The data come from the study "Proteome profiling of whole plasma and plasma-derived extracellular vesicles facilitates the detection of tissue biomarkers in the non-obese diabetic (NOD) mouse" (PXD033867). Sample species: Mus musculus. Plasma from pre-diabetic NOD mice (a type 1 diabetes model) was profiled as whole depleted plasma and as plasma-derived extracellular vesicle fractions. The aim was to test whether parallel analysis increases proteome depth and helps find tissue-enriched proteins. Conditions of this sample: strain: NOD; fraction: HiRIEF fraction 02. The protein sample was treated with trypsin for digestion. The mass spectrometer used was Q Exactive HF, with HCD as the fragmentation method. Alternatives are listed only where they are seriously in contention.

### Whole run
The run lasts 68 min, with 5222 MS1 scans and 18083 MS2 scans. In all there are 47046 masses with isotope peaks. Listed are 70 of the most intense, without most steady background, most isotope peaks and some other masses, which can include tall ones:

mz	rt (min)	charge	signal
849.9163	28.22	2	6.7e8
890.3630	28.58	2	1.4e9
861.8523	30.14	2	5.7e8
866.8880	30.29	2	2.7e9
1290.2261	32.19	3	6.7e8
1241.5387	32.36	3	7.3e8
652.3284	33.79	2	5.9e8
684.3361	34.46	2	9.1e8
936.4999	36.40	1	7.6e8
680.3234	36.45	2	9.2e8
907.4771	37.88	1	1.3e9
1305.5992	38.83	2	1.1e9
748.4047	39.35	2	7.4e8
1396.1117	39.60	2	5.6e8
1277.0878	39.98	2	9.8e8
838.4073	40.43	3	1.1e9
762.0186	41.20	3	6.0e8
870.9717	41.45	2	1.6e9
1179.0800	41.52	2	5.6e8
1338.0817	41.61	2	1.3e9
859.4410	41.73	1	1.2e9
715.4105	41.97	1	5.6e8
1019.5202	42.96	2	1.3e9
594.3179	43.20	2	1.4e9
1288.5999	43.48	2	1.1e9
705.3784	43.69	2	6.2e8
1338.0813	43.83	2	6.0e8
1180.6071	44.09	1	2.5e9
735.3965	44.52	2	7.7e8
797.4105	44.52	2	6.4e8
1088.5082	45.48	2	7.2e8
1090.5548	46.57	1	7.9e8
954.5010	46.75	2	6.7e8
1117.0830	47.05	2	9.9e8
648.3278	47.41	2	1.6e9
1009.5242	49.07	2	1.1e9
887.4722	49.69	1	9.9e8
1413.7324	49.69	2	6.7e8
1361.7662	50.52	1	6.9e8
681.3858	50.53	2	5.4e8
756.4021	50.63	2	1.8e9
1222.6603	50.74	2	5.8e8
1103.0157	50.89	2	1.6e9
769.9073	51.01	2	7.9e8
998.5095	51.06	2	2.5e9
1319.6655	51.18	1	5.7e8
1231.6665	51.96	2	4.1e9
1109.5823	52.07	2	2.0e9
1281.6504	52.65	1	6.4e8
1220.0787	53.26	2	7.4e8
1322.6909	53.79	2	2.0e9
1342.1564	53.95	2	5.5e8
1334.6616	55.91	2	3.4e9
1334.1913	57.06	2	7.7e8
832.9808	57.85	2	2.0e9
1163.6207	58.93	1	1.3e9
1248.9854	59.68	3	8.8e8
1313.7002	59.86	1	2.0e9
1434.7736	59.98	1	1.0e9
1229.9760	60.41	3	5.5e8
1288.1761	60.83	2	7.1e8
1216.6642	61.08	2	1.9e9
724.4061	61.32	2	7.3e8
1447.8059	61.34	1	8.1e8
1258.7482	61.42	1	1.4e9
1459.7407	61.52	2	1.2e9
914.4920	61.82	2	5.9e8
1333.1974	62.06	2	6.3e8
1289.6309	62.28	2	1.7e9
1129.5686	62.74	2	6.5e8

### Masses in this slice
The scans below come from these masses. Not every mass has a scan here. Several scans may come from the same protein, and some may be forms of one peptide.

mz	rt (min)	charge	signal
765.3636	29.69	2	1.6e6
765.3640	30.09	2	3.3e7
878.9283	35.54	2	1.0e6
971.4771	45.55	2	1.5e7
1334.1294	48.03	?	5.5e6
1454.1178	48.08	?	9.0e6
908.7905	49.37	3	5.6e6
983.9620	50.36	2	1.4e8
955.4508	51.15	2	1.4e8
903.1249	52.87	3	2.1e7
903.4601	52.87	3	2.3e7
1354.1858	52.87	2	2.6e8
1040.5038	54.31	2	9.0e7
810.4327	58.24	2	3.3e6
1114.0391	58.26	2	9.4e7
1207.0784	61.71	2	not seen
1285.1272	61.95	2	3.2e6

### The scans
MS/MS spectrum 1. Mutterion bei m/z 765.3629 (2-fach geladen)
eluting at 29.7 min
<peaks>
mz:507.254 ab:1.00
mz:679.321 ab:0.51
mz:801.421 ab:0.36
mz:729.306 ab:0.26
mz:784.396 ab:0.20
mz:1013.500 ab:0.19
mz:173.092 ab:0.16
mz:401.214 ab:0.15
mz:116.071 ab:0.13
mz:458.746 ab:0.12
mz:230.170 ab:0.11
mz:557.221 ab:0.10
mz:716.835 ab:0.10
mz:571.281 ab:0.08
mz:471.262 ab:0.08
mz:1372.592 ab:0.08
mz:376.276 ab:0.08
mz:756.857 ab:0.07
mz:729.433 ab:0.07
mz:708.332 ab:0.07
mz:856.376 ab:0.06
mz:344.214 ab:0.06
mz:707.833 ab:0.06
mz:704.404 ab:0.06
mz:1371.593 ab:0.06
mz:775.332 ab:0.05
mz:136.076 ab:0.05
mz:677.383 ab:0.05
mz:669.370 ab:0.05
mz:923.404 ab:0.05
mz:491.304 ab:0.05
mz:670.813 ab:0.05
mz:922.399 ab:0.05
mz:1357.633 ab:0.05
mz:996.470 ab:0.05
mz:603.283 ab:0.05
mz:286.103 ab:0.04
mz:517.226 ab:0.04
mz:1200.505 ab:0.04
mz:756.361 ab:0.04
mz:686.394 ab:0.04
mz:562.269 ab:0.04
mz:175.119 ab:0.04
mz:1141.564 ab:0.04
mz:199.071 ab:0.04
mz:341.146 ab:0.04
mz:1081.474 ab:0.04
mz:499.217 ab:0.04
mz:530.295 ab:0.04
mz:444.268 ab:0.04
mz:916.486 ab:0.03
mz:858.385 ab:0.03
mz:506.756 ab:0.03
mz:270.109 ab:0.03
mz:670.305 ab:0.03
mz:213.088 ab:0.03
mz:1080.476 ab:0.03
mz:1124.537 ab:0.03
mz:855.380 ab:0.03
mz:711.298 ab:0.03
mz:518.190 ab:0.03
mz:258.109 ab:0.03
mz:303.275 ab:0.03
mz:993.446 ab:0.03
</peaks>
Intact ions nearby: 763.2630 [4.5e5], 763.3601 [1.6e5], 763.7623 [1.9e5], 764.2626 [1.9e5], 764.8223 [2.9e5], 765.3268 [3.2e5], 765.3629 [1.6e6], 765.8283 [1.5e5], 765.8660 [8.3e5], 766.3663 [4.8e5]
Candidate: (tmt)-NWRDPDQTDGP
Assignment confidence: 99%
Also possible: -
Annotation: 507.254 [b6^2+], 679.321 [b9^2+], 801.421 [b4], 729.306 [y7], 784.396 [b4-NH3], 1013.500 [b6], 173.092 [y2], 116.071 [y1], 230.170 [intact tag], 557.221 [internal PDQTD], 571.281 [b7^2+], 756.857 [p-NH3^2+], 708.332 [b10^2+ isotope], 344.214 [b1], 707.833 [b10^2+], 669.370 [b3-NH3], 670.813 [b9-NH3^2+], 1357.633 [b9], 996.470 [b6-NH3], 517.226 [y5], 756.361 [p-H2O^2+], 686.394 [b3], 1141.564 [b7], 341.146 [internal PDQ], 499.217 [y5-H2O], 530.295 [b2], 270.109 [y3-H2O], 213.088 [internal DP], 1124.537 [b7-NH3], 711.298 [y7-H2O]

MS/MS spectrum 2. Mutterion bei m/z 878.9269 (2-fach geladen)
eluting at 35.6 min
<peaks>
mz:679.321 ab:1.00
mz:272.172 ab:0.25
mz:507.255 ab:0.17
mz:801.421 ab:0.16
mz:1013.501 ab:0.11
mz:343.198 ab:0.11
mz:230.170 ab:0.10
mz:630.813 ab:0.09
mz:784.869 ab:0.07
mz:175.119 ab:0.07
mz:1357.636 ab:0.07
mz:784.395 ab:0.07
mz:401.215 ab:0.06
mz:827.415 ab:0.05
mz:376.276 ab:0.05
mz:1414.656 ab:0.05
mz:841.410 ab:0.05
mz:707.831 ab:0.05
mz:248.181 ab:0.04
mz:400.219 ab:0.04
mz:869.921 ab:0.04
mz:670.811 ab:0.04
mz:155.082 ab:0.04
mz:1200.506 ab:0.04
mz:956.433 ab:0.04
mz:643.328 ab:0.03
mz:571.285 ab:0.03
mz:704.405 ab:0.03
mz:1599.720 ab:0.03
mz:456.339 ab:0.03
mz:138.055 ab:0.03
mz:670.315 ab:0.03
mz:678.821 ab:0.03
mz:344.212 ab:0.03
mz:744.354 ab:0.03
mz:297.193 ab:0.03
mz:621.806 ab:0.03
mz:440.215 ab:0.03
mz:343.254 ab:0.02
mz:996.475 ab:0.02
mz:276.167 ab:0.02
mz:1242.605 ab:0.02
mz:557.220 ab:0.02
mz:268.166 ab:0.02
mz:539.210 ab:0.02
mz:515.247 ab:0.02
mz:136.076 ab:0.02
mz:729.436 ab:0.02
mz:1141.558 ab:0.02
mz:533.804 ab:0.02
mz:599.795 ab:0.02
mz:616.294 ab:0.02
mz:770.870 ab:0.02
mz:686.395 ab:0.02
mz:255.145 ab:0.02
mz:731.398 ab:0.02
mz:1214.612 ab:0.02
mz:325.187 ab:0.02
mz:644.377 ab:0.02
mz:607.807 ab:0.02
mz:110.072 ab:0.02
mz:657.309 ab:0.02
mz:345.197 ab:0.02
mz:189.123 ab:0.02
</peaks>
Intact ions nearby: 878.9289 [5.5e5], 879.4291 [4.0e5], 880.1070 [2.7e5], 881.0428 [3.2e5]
Compared with scan 1, this peptide measures about 227.13 Da heavier. The peaks in common include that scan's b3, b4, b6, b7, b7^2+, b9, b9^2+ and b10^2+. Moved by the same mass: scan 1's y1 to 343.198 (y4 here), y2 to 400.219 (y5 here), y5 to 744.354 (y8 here), y7 to 956.433 (y10 here).
Candidate: (tmt)-NWRDPDQTDGPGLG
Assignment confidence: 99%
Also possible: -
Annotation: 679.321 [b9^2+], 801.421 [b4], 1013.501 [b6], 343.198 [y4], 230.170 [intact tag], 784.869 [b12^2+], 1357.636 [b9], 784.395 [b4-NH3], 1414.656 [b10], 841.410 [b13^2+], 707.831 [b10^2+], 400.219 [y5], 869.921 [p-H2O^2+], 670.811 [b9-NH3^2+], 155.082 [internal GP], 956.433 [y10], 571.285 [b7^2+], 670.315 [b9-H2O^2+], 344.212 [b1], 744.354 [y8], 621.806 [b8^2+], 996.475 [b6-NH3], 1242.605 [b8], 557.220 [internal PDQTD], 268.166 [internal PGL], 515.247 [y6], 1141.558 [b7], 616.294 [y7], 686.395 [b3], 1214.612 [a8], 325.187 [y4-H2O], 189.123 [y2]

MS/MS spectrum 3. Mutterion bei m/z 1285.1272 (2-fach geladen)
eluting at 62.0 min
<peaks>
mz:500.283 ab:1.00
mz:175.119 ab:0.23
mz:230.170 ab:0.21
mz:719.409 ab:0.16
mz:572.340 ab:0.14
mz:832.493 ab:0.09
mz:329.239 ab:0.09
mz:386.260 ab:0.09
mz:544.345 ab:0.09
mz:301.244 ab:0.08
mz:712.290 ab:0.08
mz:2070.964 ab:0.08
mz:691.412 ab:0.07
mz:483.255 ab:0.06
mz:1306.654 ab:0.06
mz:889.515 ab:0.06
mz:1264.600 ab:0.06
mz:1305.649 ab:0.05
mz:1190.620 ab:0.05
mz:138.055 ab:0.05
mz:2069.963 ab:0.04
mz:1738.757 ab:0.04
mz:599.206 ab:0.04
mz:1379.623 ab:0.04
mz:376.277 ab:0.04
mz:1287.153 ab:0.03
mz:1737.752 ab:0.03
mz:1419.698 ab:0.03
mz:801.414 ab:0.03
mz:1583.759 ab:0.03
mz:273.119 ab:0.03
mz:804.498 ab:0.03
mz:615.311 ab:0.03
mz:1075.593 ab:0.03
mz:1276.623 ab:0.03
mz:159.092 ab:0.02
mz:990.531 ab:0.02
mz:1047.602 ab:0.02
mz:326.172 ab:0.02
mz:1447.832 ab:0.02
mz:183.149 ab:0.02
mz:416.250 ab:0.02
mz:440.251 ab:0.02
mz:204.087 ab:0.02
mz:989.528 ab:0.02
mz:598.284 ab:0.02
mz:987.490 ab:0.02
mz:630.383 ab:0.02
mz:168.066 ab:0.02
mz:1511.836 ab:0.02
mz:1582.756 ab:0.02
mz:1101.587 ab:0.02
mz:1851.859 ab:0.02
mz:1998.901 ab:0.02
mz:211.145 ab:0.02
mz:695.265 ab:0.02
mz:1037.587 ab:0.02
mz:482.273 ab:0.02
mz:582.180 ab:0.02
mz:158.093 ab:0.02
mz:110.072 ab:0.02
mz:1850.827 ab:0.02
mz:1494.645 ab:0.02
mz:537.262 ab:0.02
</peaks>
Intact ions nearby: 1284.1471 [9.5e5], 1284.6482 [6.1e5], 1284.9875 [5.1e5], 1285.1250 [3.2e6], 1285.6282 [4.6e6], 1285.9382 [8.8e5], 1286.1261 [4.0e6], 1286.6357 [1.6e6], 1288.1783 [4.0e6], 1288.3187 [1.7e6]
Candidate: (tmt)-VGWFLGWDDNYWSVDPLDR
Assignment confidence: 99%
Also possible: -
Annotation: 500.283 [y4], 175.119 [y1], 230.170 [intact tag], 719.409 [b4], 572.340 [b3], 832.493 [b5], 329.239 [b1], 386.260 [b2], 544.345 [a3], 301.244 [a1], 2070.964 [b15 isotope], 691.412 [a4], 483.255 [y4-NH3], 1306.654 [b9 isotope], 889.515 [b6], 1264.600 [y10], 1305.649 [b9], 1190.620 [b8], 2069.963 [b15], 1738.757 [y14 isotope], 1379.623 [y11], 1737.752 [y14], 1419.698 [b10], 801.414 [y7], 1583.759 [b11 isotope], 273.119 [y2-NH3], 804.498 [a5], 615.311 [y5], 1075.593 [b7], 159.092 [immonium W], 1047.602 [a7], 326.172 [internal DPL], 183.149 [internal PL-CO], 598.284 [y5-NH3], 987.490 [y8], 1582.756 [b11], 211.145 [internal PL], 482.273 [y4-H2O], 158.093 [y1-NH3], 1850.827 [y15], 1494.645 [y12]

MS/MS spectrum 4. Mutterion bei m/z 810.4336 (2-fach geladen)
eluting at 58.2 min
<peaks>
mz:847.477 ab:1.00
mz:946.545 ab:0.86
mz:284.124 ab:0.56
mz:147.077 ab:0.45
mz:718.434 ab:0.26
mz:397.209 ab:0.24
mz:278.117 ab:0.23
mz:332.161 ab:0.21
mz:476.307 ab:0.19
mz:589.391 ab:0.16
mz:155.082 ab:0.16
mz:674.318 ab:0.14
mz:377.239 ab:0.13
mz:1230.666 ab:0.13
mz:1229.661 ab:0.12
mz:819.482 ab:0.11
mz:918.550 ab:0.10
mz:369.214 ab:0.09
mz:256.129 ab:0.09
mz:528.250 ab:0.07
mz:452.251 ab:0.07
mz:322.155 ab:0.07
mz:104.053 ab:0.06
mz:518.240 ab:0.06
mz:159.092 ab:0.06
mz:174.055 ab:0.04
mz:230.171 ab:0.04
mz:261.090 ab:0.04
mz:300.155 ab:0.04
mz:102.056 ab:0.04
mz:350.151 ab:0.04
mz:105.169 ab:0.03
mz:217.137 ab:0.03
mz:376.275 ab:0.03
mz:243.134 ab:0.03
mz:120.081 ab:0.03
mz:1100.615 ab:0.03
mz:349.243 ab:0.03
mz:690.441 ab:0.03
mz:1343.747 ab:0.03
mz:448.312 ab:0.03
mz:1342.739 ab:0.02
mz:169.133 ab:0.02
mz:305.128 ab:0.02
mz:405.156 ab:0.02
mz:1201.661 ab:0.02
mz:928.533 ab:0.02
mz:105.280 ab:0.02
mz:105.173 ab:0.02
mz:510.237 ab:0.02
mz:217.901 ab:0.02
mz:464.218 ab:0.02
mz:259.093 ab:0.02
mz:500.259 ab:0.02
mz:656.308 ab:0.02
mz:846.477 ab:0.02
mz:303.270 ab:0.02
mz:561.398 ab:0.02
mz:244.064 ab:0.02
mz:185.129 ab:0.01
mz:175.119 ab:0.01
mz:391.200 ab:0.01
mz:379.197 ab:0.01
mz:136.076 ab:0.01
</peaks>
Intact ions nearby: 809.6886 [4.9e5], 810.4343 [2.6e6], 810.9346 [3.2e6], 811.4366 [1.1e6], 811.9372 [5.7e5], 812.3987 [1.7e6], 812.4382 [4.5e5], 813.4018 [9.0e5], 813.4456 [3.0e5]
Candidate: (tmt)-FVIEEVPGELMQ
Assignment confidence: 99%
Also possible: -
Annotation: 847.477 [b5], 946.545 [b6], 284.124 [internal PGE], 147.077 [y1], 718.434 [b4], 397.209 [internal PGEL], 278.117 [y2], 476.307 [b2], 589.391 [b3], 155.082 [internal PG], 674.318 [y6], 377.239 [b1], 1230.666 [b9 isotope], 1229.661 [b9], 819.482 [a5], 918.550 [a6], 528.250 [internal PGELM], 104.053 [immonium M], 230.171 [intact tag], 261.090 [y2-NH3], 300.155 [internal GEL], 102.056 [immonium E], 243.134 [internal IE], 120.081 [immonium F], 1100.615 [b8], 349.243 [a1], 690.441 [a4], 1343.747 [b10 isotope], 448.312 [a2], 1342.739 [b10], 1201.661 [a9], 928.533 [b6-H2O], 259.093 [internal EE], 656.308 [y6-H2O], 561.398 [a3], 391.200 [y3]

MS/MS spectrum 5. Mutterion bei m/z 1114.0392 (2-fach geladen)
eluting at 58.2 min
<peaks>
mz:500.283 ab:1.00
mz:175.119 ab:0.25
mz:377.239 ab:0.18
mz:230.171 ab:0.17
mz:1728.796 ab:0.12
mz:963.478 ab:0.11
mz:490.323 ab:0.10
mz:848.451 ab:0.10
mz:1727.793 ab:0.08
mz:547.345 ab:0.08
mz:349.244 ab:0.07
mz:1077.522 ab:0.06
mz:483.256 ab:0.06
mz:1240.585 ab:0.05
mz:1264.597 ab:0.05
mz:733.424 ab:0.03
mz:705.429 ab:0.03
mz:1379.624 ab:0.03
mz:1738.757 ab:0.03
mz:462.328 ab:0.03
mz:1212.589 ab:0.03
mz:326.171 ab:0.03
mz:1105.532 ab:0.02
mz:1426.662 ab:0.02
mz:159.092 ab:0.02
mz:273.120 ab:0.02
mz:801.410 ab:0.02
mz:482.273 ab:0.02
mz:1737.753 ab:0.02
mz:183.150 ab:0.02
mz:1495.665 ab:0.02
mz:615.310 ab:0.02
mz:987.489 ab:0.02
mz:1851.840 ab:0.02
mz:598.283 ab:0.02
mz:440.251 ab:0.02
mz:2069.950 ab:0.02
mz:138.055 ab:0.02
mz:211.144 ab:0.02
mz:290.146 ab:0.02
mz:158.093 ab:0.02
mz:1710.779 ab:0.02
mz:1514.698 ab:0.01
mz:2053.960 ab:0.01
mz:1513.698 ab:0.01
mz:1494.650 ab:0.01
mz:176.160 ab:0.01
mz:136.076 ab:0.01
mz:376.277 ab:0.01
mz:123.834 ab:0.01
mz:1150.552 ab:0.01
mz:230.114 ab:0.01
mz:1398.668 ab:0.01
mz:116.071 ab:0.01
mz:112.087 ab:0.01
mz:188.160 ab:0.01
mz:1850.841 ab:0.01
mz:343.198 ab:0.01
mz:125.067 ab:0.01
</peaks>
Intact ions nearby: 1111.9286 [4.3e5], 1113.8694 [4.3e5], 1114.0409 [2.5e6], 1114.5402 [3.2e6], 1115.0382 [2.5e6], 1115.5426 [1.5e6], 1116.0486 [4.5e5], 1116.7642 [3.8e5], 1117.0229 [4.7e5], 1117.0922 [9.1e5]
Relative to scan 3, this peptide measures about 342.18 Da lighter. Recurring here: scan 3's y5, y7, y8, y10, y11, y12, y14 and y15. Shifted by that mass: that scan's b4 to 377.239 (b1 here), b5 to 490.323 (b2 here), b6 to 547.345 (b3 here), b7 to 733.424 (b4 here), b8 to 848.451 (b5 here).
Candidate: (tmt)-FLGWDDNYWSVDPLDR
Assignment confidence: 99%
Also possible: -
Annotation: 500.283 [y4], 175.119 [y1], 377.239 [b1], 230.171 [intact tag], 1728.796 [b12 isotope], 963.478 [b6], 490.323 [b2], 848.451 [b5], 1727.793 [b12], 547.345 [b3], 349.244 [a1], 1077.522 [b7], 483.256 [y4-NH3], 1240.585 [b8], 1264.597 [y10], 733.424 [b4], 705.429 [a4], 1379.624 [y11], 1738.757 [y14 isotope], 462.328 [a2], 1212.589 [a8], 326.171 [internal DPL], 1105.532 [p-NH3^2+], 1426.662 [b9], 159.092 [immonium W], 273.120 [y2-NH3], 801.410 [y7], 482.273 [y4-H2O], 1737.753 [y14], 183.150 [internal PL-CO], 1495.665 [y12 isotope], 615.310 [y5], 987.489 [y8], 1851.840 [y15 isotope], 598.283 [y5-NH3], 211.144 [internal PL], 290.146 [y2], 158.093 [y1-NH3], 1710.779 [b12-NH3], 1514.698 [b10 isotope], 1513.698 [b10], 1494.650 [y12], 136.076 [immonium Y], 1150.552 [y9], 1398.668 [a9], 112.087 [immonium R-NH3], 1850.841 [y15]

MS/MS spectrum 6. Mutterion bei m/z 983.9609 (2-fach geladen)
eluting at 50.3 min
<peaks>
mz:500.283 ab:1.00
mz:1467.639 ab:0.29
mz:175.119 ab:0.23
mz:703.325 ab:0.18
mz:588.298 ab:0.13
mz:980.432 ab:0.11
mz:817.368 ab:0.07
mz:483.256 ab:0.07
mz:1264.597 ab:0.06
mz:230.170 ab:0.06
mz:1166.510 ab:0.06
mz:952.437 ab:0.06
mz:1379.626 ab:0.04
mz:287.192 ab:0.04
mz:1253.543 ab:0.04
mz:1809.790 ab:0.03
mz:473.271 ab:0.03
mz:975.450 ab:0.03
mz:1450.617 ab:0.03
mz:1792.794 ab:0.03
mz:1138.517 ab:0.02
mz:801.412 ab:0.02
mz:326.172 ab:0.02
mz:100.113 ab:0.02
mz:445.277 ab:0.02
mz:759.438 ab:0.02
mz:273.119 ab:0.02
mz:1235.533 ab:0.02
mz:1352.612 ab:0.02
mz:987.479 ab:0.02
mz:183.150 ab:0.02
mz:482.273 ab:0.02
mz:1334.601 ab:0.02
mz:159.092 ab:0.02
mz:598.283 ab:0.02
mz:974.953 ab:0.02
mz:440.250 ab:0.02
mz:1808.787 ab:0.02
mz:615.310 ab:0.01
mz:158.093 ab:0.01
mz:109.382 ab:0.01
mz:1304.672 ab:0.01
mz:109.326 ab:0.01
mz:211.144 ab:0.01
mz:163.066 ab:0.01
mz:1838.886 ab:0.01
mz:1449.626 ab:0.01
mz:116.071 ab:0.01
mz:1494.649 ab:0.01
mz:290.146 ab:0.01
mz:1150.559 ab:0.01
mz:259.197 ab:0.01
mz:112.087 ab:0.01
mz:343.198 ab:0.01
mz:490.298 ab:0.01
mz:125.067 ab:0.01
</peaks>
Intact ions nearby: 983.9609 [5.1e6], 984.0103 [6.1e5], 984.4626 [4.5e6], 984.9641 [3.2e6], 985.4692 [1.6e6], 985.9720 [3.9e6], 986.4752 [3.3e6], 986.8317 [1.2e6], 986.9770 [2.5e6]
Compared with scan 5, this peptide measures about 260.16 Da lighter. Recurring here: scan 5's y2, y4, y5, y7, y9, y10, y11 and y12. Moved by the same mass: that scan's b3 to 287.192 (b1 here), b4 to 473.271 (b2 here), b5 to 588.298 (b3 here), b6 to 703.325 (b4 here), b7 to 817.368 (b5 here).
Candidate: (tmt)-GWDDNYWSVDPLDR
Assignment confidence: 99%
Also possible: -
Annotation: 500.283 [y4], 1467.639 [b10], 175.119 [y1], 703.325 [b4], 588.298 [b3], 980.432 [b6], 817.368 [b5], 483.256 [y4-NH3], 1264.597 [y10], 230.170 [intact tag], 1166.510 [b7], 952.437 [a6], 1379.626 [y11], 287.192 [b1], 1253.543 [b8], 473.271 [b2], 975.450 [p-NH3^2+], 1450.617 [b10-NH3], 1792.794 [b13], 1138.517 [a7], 801.412 [y7], 326.172 [internal DPL], 445.277 [a2], 273.119 [y2-NH3], 1235.533 [b8-H2O], 1352.612 [b9], 183.150 [internal PL-CO], 482.273 [y4-H2O], 1334.601 [b9-H2O], 159.092 [immonium W], 598.283 [y5-NH3], 974.953 [p-H2O^2+], 615.310 [y5], 158.093 [y1-NH3], 211.144 [internal PL], 1449.626 [b10-H2O], 1494.649 [y12], 290.146 [y2], 1150.559 [y9], 259.197 [a1], 112.087 [immonium R-NH3]

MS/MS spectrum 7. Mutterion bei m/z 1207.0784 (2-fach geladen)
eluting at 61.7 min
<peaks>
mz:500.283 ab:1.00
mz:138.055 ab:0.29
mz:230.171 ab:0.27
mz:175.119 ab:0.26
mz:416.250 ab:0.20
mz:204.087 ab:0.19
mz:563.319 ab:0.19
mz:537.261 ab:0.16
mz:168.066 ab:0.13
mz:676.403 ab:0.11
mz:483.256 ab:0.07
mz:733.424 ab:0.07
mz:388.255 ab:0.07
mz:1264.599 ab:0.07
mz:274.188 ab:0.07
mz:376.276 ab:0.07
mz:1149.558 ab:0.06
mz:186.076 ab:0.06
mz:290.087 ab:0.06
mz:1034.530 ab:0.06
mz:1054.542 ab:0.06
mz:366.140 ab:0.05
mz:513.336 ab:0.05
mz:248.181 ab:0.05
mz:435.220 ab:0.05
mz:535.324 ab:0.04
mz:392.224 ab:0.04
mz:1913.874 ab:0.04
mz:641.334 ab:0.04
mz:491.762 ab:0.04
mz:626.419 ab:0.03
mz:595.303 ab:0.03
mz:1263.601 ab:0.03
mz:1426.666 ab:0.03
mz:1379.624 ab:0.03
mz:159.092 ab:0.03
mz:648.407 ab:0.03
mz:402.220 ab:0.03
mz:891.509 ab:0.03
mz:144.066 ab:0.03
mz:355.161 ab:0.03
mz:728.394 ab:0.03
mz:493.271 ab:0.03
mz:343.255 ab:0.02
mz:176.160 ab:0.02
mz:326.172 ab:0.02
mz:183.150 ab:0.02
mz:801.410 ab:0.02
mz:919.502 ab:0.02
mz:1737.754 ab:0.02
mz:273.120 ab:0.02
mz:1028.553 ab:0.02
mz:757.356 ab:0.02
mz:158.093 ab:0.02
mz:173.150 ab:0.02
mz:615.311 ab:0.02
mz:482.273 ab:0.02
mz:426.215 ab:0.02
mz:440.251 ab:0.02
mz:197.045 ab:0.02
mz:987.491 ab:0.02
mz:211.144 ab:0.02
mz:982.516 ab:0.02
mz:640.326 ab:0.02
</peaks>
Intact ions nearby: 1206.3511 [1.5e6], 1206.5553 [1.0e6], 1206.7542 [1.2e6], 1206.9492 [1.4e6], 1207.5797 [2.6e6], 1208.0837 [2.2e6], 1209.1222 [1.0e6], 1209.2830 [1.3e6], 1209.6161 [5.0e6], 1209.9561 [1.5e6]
Compared with scan 3, the neutral mass is about 156.10 Da lighter. Recurring here: that scan's y1, y4, y5, y7, y8, y10, y11 and y14. Moved by the same mass: that scan's b3 to 416.250 (b1 here), b4 to 563.319 (b2 here), b5 to 676.403 (b3 here), b6 to 733.424 (b4 here), b7 to 919.502 (b5 here).
Candidate: (tmt)-WFLGWDDNYWSVDPLDR
Assignment confidence: 99%
Also possible: -
Annotation: 500.283 [y4], 230.171 [intact tag], 175.119 [y1], 416.250 [b1], 563.319 [b2], 676.403 [b3], 483.256 [y4-NH3], 733.424 [b4], 388.255 [a1], 1264.599 [y10], 1149.558 [b7], 1034.530 [b6], 535.324 [a2], 1913.874 [b13], 1263.601 [b8], 1426.666 [b9], 1379.624 [y11], 159.092 [immonium W], 648.407 [a3], 891.509 [a5], 326.172 [internal DPL], 183.150 [internal PL-CO], 801.410 [y7], 919.502 [b5], 1737.754 [y14], 273.120 [y2-NH3], 158.093 [y1-NH3], 615.311 [y5], 482.273 [y4-H2O], 987.491 [y8], 211.144 [internal PL]

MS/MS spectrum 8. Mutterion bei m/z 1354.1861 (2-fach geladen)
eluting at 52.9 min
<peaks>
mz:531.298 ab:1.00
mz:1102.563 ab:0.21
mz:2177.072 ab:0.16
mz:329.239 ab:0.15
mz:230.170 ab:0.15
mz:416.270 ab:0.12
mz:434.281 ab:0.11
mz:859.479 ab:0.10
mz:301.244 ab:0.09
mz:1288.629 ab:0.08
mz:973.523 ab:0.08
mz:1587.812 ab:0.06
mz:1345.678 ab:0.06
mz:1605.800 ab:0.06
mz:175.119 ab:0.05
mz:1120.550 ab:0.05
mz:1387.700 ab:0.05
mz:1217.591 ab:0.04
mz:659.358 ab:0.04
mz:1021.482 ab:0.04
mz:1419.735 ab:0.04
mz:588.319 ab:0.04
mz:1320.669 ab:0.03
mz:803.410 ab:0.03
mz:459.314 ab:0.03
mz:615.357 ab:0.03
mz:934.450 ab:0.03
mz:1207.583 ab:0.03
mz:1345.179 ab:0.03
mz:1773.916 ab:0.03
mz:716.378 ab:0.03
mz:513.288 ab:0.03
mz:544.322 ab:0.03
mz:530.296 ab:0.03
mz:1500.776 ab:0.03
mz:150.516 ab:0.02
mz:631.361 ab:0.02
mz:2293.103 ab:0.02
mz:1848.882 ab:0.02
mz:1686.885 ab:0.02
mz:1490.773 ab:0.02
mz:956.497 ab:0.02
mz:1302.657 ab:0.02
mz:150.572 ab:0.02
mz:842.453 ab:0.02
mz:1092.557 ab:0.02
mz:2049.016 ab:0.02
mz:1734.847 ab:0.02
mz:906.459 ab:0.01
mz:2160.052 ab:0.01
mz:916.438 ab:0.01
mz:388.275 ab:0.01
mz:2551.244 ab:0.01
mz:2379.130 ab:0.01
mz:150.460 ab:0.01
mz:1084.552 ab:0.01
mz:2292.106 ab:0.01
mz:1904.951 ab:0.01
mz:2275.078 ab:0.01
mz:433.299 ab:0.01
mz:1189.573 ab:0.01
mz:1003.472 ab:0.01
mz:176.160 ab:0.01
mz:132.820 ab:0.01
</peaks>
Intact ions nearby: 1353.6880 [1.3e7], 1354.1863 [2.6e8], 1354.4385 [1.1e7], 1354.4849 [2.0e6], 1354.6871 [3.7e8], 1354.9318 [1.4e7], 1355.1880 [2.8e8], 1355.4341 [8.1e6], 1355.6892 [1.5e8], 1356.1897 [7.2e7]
Candidate: (tmt)-VSN(deam)GAGSMSVSLVADENPFAQGALR
Assignment confidence: 99%
Also possible: -
Annotation: 531.298 [b3], 1102.563 [y10], 2177.072 [y22], 329.239 [b1], 230.170 [intact tag], 416.270 [b2], 859.479 [y8], 301.244 [a1], 1288.629 [y12], 973.523 [y9], 1587.812 [y15], 1345.678 [p-NH3^2+], 1605.800 [b15], 175.119 [y1], 1120.550 [b10], 1387.700 [y13], 1217.591 [y11], 659.358 [b5], 1021.482 [b9], 1419.735 [b13], 588.319 [b4], 1320.669 [b12], 803.410 [b7], 615.357 [y6], 934.450 [b8], 1207.583 [b11], 1345.179 [p-H2O^2+], 1773.916 [y17], 716.378 [b6], 513.288 [b3-H2O], 544.322 [y5], 1500.776 [y14], 631.361 [a5], 2293.103 [b21 isotope], 1848.882 [b17], 1686.885 [y16], 1490.773 [b14], 956.497 [y9-NH3], 1302.657 [b12-H2O], 842.453 [y8-NH3], 1092.557 [a10], 2049.016 [y20], 1734.847 [b16], 906.459 [a8], 2160.052 [y22-NH3], 916.438 [b8-H2O], 388.275 [a2], 2379.130 [y24], 1084.552 [y10-H2O], 2292.106 [b21], 1904.951 [y18], 2275.078 [b21-NH3], 1189.573 [b11-H2O], 1003.472 [b9-H2O]

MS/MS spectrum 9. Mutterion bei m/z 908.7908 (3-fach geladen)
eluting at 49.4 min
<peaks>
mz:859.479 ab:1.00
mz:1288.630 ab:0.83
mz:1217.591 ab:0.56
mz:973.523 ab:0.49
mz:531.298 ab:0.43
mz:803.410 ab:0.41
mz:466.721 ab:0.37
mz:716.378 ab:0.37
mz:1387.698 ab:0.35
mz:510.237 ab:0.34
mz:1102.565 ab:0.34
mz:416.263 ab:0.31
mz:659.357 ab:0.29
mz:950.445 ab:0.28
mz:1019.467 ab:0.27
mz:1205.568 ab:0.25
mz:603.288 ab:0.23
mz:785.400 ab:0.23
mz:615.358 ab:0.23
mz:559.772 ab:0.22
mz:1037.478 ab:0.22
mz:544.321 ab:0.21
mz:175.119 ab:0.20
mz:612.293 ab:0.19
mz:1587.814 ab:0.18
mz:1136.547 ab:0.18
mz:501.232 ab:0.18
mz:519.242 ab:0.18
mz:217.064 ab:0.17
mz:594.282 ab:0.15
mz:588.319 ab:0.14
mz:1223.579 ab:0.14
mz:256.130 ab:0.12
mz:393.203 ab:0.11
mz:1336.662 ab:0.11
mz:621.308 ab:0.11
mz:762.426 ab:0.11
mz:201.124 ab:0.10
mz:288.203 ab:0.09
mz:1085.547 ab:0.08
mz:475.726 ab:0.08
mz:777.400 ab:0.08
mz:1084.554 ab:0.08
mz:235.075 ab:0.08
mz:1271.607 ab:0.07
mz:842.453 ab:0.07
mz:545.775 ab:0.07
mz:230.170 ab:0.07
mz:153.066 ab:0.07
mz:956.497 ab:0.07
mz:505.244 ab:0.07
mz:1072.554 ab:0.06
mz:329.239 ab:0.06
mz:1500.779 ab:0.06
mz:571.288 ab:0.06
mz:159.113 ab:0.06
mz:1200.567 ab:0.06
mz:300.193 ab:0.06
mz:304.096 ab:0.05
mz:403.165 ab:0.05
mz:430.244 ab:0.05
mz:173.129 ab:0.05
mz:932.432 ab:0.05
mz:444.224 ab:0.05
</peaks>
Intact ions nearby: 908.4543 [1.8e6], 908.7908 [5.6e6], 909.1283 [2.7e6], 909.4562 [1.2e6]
Candidate: (tmt)-VSN(deam)GAGSM(ox)SVSLVADENPFAQGALR via the M+1 peak
Assignment confidence: 90%
Also possible: -
Annotation: 859.479 [y8], 1288.630 [y12], 1217.591 [y11], 973.523 [y9], 531.298 [b3], 803.410 [b7], 716.378 [b6], 1387.698 [y13], 1102.565 [y10], 659.357 [b5], 950.445 [b8], 1019.467 [b9-H2O], 1205.568 [b11-H2O], 785.400 [b7-H2O], 615.358 [y6], 1037.478 [b9], 544.321 [y5], 175.119 [y1], 1587.814 [y15], 1136.547 [b10], 217.064 [internal SM(ox)-H2O], 588.319 [b4], 1223.579 [b11], 1336.662 [b12], 762.426 [y7], 201.124 [internal SL], 288.203 [y2], 1085.547 [y10-NH3], 1084.554 [y10-H2O], 235.075 [internal SM(ox)], 1271.607 [y12-NH3], 842.453 [y8-NH3], 230.170 [intact tag], 956.497 [y9-NH3], 1072.554 [b10-CH4SO], 329.239 [b1], 1500.779 [y14], 571.288 [b4-NH3], 1200.567 [y11-NH3], 300.193 [internal VSL], 430.244 [y8^2+], 173.129 [internal SL-CO], 932.432 [b8-H2O], 444.224 [internal PFAQ]

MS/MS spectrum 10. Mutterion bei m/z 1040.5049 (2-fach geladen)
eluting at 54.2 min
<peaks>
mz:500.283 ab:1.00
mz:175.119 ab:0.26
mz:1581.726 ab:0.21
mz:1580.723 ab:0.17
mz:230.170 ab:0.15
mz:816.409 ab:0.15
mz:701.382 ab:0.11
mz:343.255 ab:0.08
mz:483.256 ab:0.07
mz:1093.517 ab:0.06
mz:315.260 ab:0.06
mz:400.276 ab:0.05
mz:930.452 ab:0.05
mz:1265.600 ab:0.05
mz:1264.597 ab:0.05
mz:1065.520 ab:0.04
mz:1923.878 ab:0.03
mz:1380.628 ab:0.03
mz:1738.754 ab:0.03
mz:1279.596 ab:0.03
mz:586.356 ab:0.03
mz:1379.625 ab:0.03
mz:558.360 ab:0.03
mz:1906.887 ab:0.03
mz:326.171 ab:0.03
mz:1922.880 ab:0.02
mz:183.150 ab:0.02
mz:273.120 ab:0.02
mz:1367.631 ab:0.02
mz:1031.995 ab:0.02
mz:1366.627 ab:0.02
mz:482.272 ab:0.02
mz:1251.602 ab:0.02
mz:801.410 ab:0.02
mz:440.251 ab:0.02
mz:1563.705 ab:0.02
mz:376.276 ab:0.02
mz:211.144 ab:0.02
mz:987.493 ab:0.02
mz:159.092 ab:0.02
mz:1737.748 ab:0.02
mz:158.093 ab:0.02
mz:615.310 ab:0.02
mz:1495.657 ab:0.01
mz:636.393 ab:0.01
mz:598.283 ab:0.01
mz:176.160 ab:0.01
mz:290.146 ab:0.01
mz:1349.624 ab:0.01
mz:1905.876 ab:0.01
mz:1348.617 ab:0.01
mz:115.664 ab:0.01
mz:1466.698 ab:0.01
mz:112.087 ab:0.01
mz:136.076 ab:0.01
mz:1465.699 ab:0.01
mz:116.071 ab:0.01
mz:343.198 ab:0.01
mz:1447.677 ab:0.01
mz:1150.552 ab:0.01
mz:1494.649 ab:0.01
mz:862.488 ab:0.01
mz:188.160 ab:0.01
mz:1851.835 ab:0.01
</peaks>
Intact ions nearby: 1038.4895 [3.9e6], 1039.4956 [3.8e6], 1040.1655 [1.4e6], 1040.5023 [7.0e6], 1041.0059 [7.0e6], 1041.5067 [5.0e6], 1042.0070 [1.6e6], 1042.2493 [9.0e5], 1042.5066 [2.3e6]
Relative to scan 6, this peptide measures about 113.09 Da heavier. Recurring here: that scan's y2, y4, y5, y7, y9, y10, y11 and y12. Moved by the same mass: scan 6's b1 to 400.276 (b2 here), b2 to 586.356 (b3 here), b3 to 701.382 (b4 here), b4 to 816.409 (b5 here), b5 to 930.452 (b6 here).
Candidate: (tmt)-LGWDDNYWSVDPLDR
Assignment confidence: 99%
Also possible: -
Annotation: 500.283 [y4], 175.119 [y1], 1581.726 [b11 isotope], 1580.723 [b11], 230.170 [intact tag], 816.409 [b5], 701.382 [b4], 343.255 [b1], 483.256 [y4-NH3], 1093.517 [b7], 315.260 [a1], 400.276 [b2], 930.452 [b6], 1265.600 [y10 isotope], 1264.597 [y10], 1065.520 [a7], 1380.628 [y11 isotope], 1738.754 [y14 isotope], 1279.596 [b8], 586.356 [b3], 1379.625 [y11], 558.360 [a3], 1906.887 [b14 isotope], 326.171 [internal DPL], 183.150 [internal PL-CO], 273.120 [y2-NH3], 1367.631 [b9 isotope], 1031.995 [p-NH3^2+], 1366.627 [b9], 482.272 [y4-H2O], 1251.602 [a8], 801.410 [y7], 1563.705 [b11-NH3], 211.144 [internal PL], 987.493 [y8], 159.092 [immonium W], 1737.748 [y14], 158.093 [y1-NH3], 615.310 [y5], 1495.657 [y12 isotope], 598.283 [y5-NH3], 290.146 [y2], 1349.624 [b9-H2O isotope], 1905.876 [b14], 1348.617 [b9-H2O], 1466.698 [b10 isotope], 112.087 [immonium R-NH3], 136.076 [immonium Y], 1465.699 [b10], 1447.677 [b10-H2O], 1150.552 [y9], 1494.649 [y12]

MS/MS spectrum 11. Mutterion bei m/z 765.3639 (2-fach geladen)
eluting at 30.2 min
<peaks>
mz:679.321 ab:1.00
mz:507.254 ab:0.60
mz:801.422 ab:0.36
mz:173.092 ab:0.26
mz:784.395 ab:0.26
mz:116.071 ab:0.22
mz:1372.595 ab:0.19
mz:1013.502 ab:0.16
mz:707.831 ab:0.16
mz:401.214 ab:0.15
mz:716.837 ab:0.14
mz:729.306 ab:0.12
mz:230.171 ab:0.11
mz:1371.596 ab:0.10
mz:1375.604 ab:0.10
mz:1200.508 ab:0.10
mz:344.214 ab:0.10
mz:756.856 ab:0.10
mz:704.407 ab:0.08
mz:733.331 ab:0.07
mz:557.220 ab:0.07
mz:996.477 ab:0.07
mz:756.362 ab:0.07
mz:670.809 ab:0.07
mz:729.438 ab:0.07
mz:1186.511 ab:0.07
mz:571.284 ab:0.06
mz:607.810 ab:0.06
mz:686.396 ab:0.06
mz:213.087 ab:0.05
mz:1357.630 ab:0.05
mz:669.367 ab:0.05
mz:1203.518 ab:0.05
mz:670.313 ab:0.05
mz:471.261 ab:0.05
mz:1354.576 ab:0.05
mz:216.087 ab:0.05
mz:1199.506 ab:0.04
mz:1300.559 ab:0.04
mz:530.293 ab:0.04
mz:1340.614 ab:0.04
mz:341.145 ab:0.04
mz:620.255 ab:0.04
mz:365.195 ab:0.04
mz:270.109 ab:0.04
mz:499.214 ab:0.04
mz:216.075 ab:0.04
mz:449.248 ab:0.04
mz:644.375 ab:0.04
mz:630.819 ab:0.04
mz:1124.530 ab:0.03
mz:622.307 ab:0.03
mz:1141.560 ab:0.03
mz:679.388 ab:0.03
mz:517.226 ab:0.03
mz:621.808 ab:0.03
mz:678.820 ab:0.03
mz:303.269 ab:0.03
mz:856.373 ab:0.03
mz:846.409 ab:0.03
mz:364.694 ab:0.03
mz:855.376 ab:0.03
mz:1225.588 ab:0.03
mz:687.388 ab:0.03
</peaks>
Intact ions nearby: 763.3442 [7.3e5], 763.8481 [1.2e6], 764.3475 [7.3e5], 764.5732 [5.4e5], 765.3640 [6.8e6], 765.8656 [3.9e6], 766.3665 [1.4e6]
Same precursor as scan 1. Recurring here: that scan's b7^2+, b9, b9^2+, b10^2+, y1, y2, y5 and y7.
Candidate: (tmt)-NWRDPDQTDGP
Assignment confidence: 99%
Also possible: -
Annotation: 679.321 [b9^2+], 507.254 [b6^2+], 801.422 [b4], 173.092 [y2], 784.395 [b4-NH3], 116.071 [y1], 1013.502 [b6], 707.831 [b10^2+], 729.306 [y7], 230.171 [intact tag], 344.214 [b1], 756.856 [p-NH3^2+], 557.220 [internal PDQTD], 996.477 [b6-NH3], 756.362 [p-H2O^2+], 670.809 [b9-NH3^2+], 1186.511 [y10], 571.284 [b7^2+], 686.396 [b3], 213.087 [internal DP], 1357.630 [b9], 669.367 [b3-NH3], 670.313 [b9-H2O^2+], 530.293 [b2], 1340.614 [b9-NH3], 341.145 [internal PDQ], 270.109 [y3-H2O], 499.214 [y5-H2O], 1124.530 [b7-NH3], 622.307 [b8^2+ isotope], 1141.560 [b7], 517.226 [y5], 621.808 [b8^2+], 1225.588 [b8-NH3]

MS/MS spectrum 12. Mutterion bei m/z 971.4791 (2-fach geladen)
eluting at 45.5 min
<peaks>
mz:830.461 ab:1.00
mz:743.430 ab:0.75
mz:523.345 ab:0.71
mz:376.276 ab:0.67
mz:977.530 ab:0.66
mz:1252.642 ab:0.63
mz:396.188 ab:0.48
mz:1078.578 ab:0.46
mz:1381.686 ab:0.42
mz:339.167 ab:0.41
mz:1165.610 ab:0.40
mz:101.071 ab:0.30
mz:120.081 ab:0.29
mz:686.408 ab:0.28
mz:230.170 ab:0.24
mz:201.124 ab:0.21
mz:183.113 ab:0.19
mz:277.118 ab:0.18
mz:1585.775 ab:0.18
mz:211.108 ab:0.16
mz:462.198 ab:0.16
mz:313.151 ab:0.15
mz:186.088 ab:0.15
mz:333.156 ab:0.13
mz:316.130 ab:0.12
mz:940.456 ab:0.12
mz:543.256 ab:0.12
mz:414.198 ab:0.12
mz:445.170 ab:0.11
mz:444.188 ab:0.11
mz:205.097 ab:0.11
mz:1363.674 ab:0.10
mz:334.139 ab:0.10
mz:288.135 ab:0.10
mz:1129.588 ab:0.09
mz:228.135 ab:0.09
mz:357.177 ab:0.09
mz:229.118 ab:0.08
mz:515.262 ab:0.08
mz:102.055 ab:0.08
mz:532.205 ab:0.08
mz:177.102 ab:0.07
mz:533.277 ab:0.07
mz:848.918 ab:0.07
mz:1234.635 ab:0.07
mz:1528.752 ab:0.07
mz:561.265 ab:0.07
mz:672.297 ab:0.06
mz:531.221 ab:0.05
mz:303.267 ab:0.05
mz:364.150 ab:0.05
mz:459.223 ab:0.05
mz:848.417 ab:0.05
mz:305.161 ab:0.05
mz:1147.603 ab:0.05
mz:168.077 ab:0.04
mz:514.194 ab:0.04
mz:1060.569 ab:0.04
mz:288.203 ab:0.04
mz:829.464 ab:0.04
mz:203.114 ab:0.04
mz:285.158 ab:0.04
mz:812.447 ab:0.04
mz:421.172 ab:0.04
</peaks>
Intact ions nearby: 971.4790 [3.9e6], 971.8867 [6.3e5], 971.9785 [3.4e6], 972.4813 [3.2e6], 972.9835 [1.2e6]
Candidate: EVQGFESSTFSGYFK(tmt)
Assignment confidence: 99%
Also possible: -
Annotation: 830.461 [y5], 743.430 [y4], 523.345 [y2], 376.276 [y1], 977.530 [y6], 1252.642 [y9], 396.188 [b4-H2O], 1078.578 [y7], 1381.686 [y10], 339.167 [b3-H2O], 1165.610 [y8], 101.071 [immonium Q], 120.081 [immonium F], 686.408 [y3], 230.170 [intact tag], 201.124 [a2], 277.118 [internal FE], 1585.775 [y12], 211.108 [b2-H2O], 462.198 [internal QGFE], 186.088 [internal QG], 333.156 [internal QGF], 316.130 [internal GFE-H2O], 543.256 [b5-H2O], 414.198 [b4], 205.097 [internal GF], 1363.674 [y10-H2O], 334.139 [internal GFE], 228.135 [internal VQ], 357.177 [b3], 229.118 [b2], 102.055 [a1], 177.102 [internal GF-CO], 848.918 [y13-H2O^2+ isotope], 1234.635 [y9-H2O], 1528.752 [y11], 561.265 [b5], 672.297 [b6-H2O], 364.150 [internal FES], 848.417 [y13-H2O^2+], 1147.603 [y8-H2O], 1060.569 [y7-H2O], 285.158 [internal VQG], 812.447 [y5-H2O], 421.172 [internal GFES]

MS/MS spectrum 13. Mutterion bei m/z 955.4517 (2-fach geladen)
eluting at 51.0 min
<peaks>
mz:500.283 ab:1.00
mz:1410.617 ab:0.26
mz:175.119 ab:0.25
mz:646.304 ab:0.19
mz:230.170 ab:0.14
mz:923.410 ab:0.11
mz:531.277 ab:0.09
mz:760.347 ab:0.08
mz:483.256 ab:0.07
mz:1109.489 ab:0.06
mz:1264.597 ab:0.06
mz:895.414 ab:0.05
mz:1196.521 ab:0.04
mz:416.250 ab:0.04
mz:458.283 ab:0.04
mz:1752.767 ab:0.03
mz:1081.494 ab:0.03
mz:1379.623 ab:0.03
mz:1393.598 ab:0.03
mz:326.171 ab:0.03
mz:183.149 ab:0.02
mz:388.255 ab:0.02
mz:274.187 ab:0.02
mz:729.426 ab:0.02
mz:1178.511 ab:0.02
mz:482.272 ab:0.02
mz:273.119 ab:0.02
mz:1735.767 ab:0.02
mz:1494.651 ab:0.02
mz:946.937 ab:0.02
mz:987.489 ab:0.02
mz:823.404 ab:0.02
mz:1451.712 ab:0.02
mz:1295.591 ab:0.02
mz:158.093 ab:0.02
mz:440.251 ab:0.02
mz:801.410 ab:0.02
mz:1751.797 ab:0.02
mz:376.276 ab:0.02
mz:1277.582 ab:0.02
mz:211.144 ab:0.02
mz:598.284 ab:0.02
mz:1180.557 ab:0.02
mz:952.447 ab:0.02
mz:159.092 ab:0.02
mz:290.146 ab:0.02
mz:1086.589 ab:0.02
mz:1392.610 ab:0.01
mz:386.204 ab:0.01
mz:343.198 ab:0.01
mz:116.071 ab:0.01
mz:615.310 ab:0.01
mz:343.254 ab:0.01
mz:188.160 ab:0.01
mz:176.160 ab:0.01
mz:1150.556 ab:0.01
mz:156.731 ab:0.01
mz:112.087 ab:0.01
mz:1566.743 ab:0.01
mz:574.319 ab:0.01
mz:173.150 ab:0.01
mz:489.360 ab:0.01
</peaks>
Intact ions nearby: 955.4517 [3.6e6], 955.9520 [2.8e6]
Compared with scan 6, this peptide measures about 57.02 Da lighter. The peaks in common include that scan's y2, y4, y5, y7, y9, y10, y11 and y12. Shifted by that mass: that scan's b2 to 416.250 (b1 here), b3 to 531.277 (b2 here), b4 to 646.304 (b3 here), b5 to 760.347 (b4 here), b6 to 923.410 (b5 here).
Candidate: (tmt)-WDDNYWSVDPLDR
Assignment confidence: 99%
Also possible: -
Annotation: 500.283 [y4], 1410.617 [b9], 175.119 [y1], 646.304 [b3], 230.170 [intact tag], 923.410 [b5], 531.277 [b2], 760.347 [b4], 483.256 [y4-NH3], 1109.489 [b6], 1264.597 [y10], 895.414 [a5], 1196.521 [b7], 416.250 [b1], 1081.494 [a6], 1379.623 [y11], 1393.598 [b9-NH3], 326.171 [internal DPL], 183.149 [internal PL-CO], 388.255 [a1], 1178.511 [b7-H2O], 482.272 [y4-H2O], 273.119 [y2-NH3], 1735.767 [b12], 1494.651 [y12], 946.937 [p-NH3^2+], 987.489 [y8], 1295.591 [b8], 158.093 [y1-NH3], 801.410 [y7], 1277.582 [b8-H2O], 211.144 [internal PL], 598.284 [y5-NH3], 159.092 [immonium W], 290.146 [y2], 1392.610 [b9-H2O], 386.204 [y3-NH3], 615.310 [y5], 1150.556 [y9], 112.087 [immonium R-NH3]

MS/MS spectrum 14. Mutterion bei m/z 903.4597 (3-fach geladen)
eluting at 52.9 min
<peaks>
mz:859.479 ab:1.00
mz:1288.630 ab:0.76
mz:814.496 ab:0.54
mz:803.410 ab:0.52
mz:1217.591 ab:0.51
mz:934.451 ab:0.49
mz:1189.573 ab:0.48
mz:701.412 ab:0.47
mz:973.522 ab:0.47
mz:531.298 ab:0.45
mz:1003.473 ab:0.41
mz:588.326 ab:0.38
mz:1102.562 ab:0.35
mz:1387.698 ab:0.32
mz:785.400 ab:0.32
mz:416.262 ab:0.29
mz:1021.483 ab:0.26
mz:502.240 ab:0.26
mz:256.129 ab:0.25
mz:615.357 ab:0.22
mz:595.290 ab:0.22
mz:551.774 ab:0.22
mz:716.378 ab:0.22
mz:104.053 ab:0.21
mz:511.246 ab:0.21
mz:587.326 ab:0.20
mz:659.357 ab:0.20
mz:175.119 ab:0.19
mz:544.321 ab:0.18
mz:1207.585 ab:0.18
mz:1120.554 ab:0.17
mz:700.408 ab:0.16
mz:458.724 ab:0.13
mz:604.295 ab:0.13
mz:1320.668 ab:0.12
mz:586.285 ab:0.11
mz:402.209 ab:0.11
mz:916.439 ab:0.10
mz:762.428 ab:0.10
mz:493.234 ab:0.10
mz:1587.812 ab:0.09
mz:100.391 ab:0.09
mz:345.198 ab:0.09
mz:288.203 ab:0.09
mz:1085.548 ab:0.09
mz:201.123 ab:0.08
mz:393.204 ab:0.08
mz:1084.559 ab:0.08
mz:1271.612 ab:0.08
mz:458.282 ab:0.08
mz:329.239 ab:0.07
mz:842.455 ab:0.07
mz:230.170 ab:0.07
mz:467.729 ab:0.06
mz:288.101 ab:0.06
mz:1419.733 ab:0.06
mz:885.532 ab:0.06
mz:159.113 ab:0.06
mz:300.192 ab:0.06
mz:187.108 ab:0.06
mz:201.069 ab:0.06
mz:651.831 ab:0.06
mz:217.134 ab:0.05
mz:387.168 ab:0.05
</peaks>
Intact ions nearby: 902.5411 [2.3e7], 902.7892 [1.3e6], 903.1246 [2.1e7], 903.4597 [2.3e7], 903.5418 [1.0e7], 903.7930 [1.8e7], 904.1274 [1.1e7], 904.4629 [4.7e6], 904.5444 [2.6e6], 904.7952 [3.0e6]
Candidate: (tmt)-VSN(deam)GAGSMSVSLVADENPFAQGALR via the M+1 peak
Assignment confidence: 90%
Also possible: -
Annotation: 859.479 [y8], 1288.630 [y12], 803.410 [b7], 1217.591 [y11], 934.451 [b8], 1189.573 [b11-H2O], 973.522 [y9], 531.298 [b3], 1003.473 [b9-H2O], 1102.562 [y10], 1387.698 [y13], 785.400 [b7-H2O], 416.262 [y4], 1021.483 [b9], 615.357 [y6], 716.378 [b6], 104.053 [immonium M], 659.357 [b5], 175.119 [y1], 544.321 [y5], 1207.585 [b11], 1120.554 [b10], 1320.668 [b12], 916.439 [b8-H2O], 762.428 [y7], 1587.812 [y15], 288.203 [y2], 1085.548 [y10-NH3], 201.123 [internal SL], 1084.559 [y10-H2O], 1271.612 [y12-NH3], 329.239 [b1], 842.455 [y8-NH3], 230.170 [intact tag], 1419.733 [b13], 159.113 [internal SV-CO], 300.192 [internal VSL], 187.108 [internal SV]

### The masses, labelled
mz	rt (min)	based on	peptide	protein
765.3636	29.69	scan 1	(tmt)-NWRDPDQTDGP	Gsn
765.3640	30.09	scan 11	(tmt)-NWRDPDQTDGP	Gsn
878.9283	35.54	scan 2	(tmt)-NWRDPDQTDGPGLG	Gsn
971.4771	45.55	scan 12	EVQGFESSTFSGYFK(tmt)	Gsn
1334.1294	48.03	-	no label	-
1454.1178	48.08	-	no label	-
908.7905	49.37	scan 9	(tmt)-VSN(deam)GAGSM(ox)SVSLVADENPFAQGALR via the M+1 peak	Gsn
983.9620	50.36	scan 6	(tmt)-GWDDNYWSVDPLDR	Gsn
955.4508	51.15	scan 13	(tmt)-WDDNYWSVDPLDR	Gsn
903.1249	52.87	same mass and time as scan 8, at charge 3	(tmt)-VSN(deam)GAGSMSVSLVADENPFAQGALR	Gsn
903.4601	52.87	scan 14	(tmt)-VSN(deam)GAGSMSVSLVADENPFAQGALR via the M+1 peak	Gsn
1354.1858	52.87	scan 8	(tmt)-VSN(deam)GAGSMSVSLVADENPFAQGALR	Gsn
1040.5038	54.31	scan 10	(tmt)-LGWDDNYWSVDPLDR	Gsn
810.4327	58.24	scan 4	(tmt)-FVIEEVPGELMQ	Gsn
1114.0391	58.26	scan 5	(tmt)-FLGWDDNYWSVDPLDR	Gsn
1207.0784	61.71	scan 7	(tmt)-WFLGWDDNYWSVDPLDR	Gsn
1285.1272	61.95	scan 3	(tmt)-VGWFLGWDDNYWSVDPLDR	Gsn

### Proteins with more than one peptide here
- Scans 1, 2, 3, 4, 5, 6, 7, 8, 9, 10, 11, 12, 13 and 14: 11 peptides of Gelsolin (Gsn, P13020). These scans cover residues 146-160, 301-325, 393-406, 677-688 and 755-773 of its 780 residues.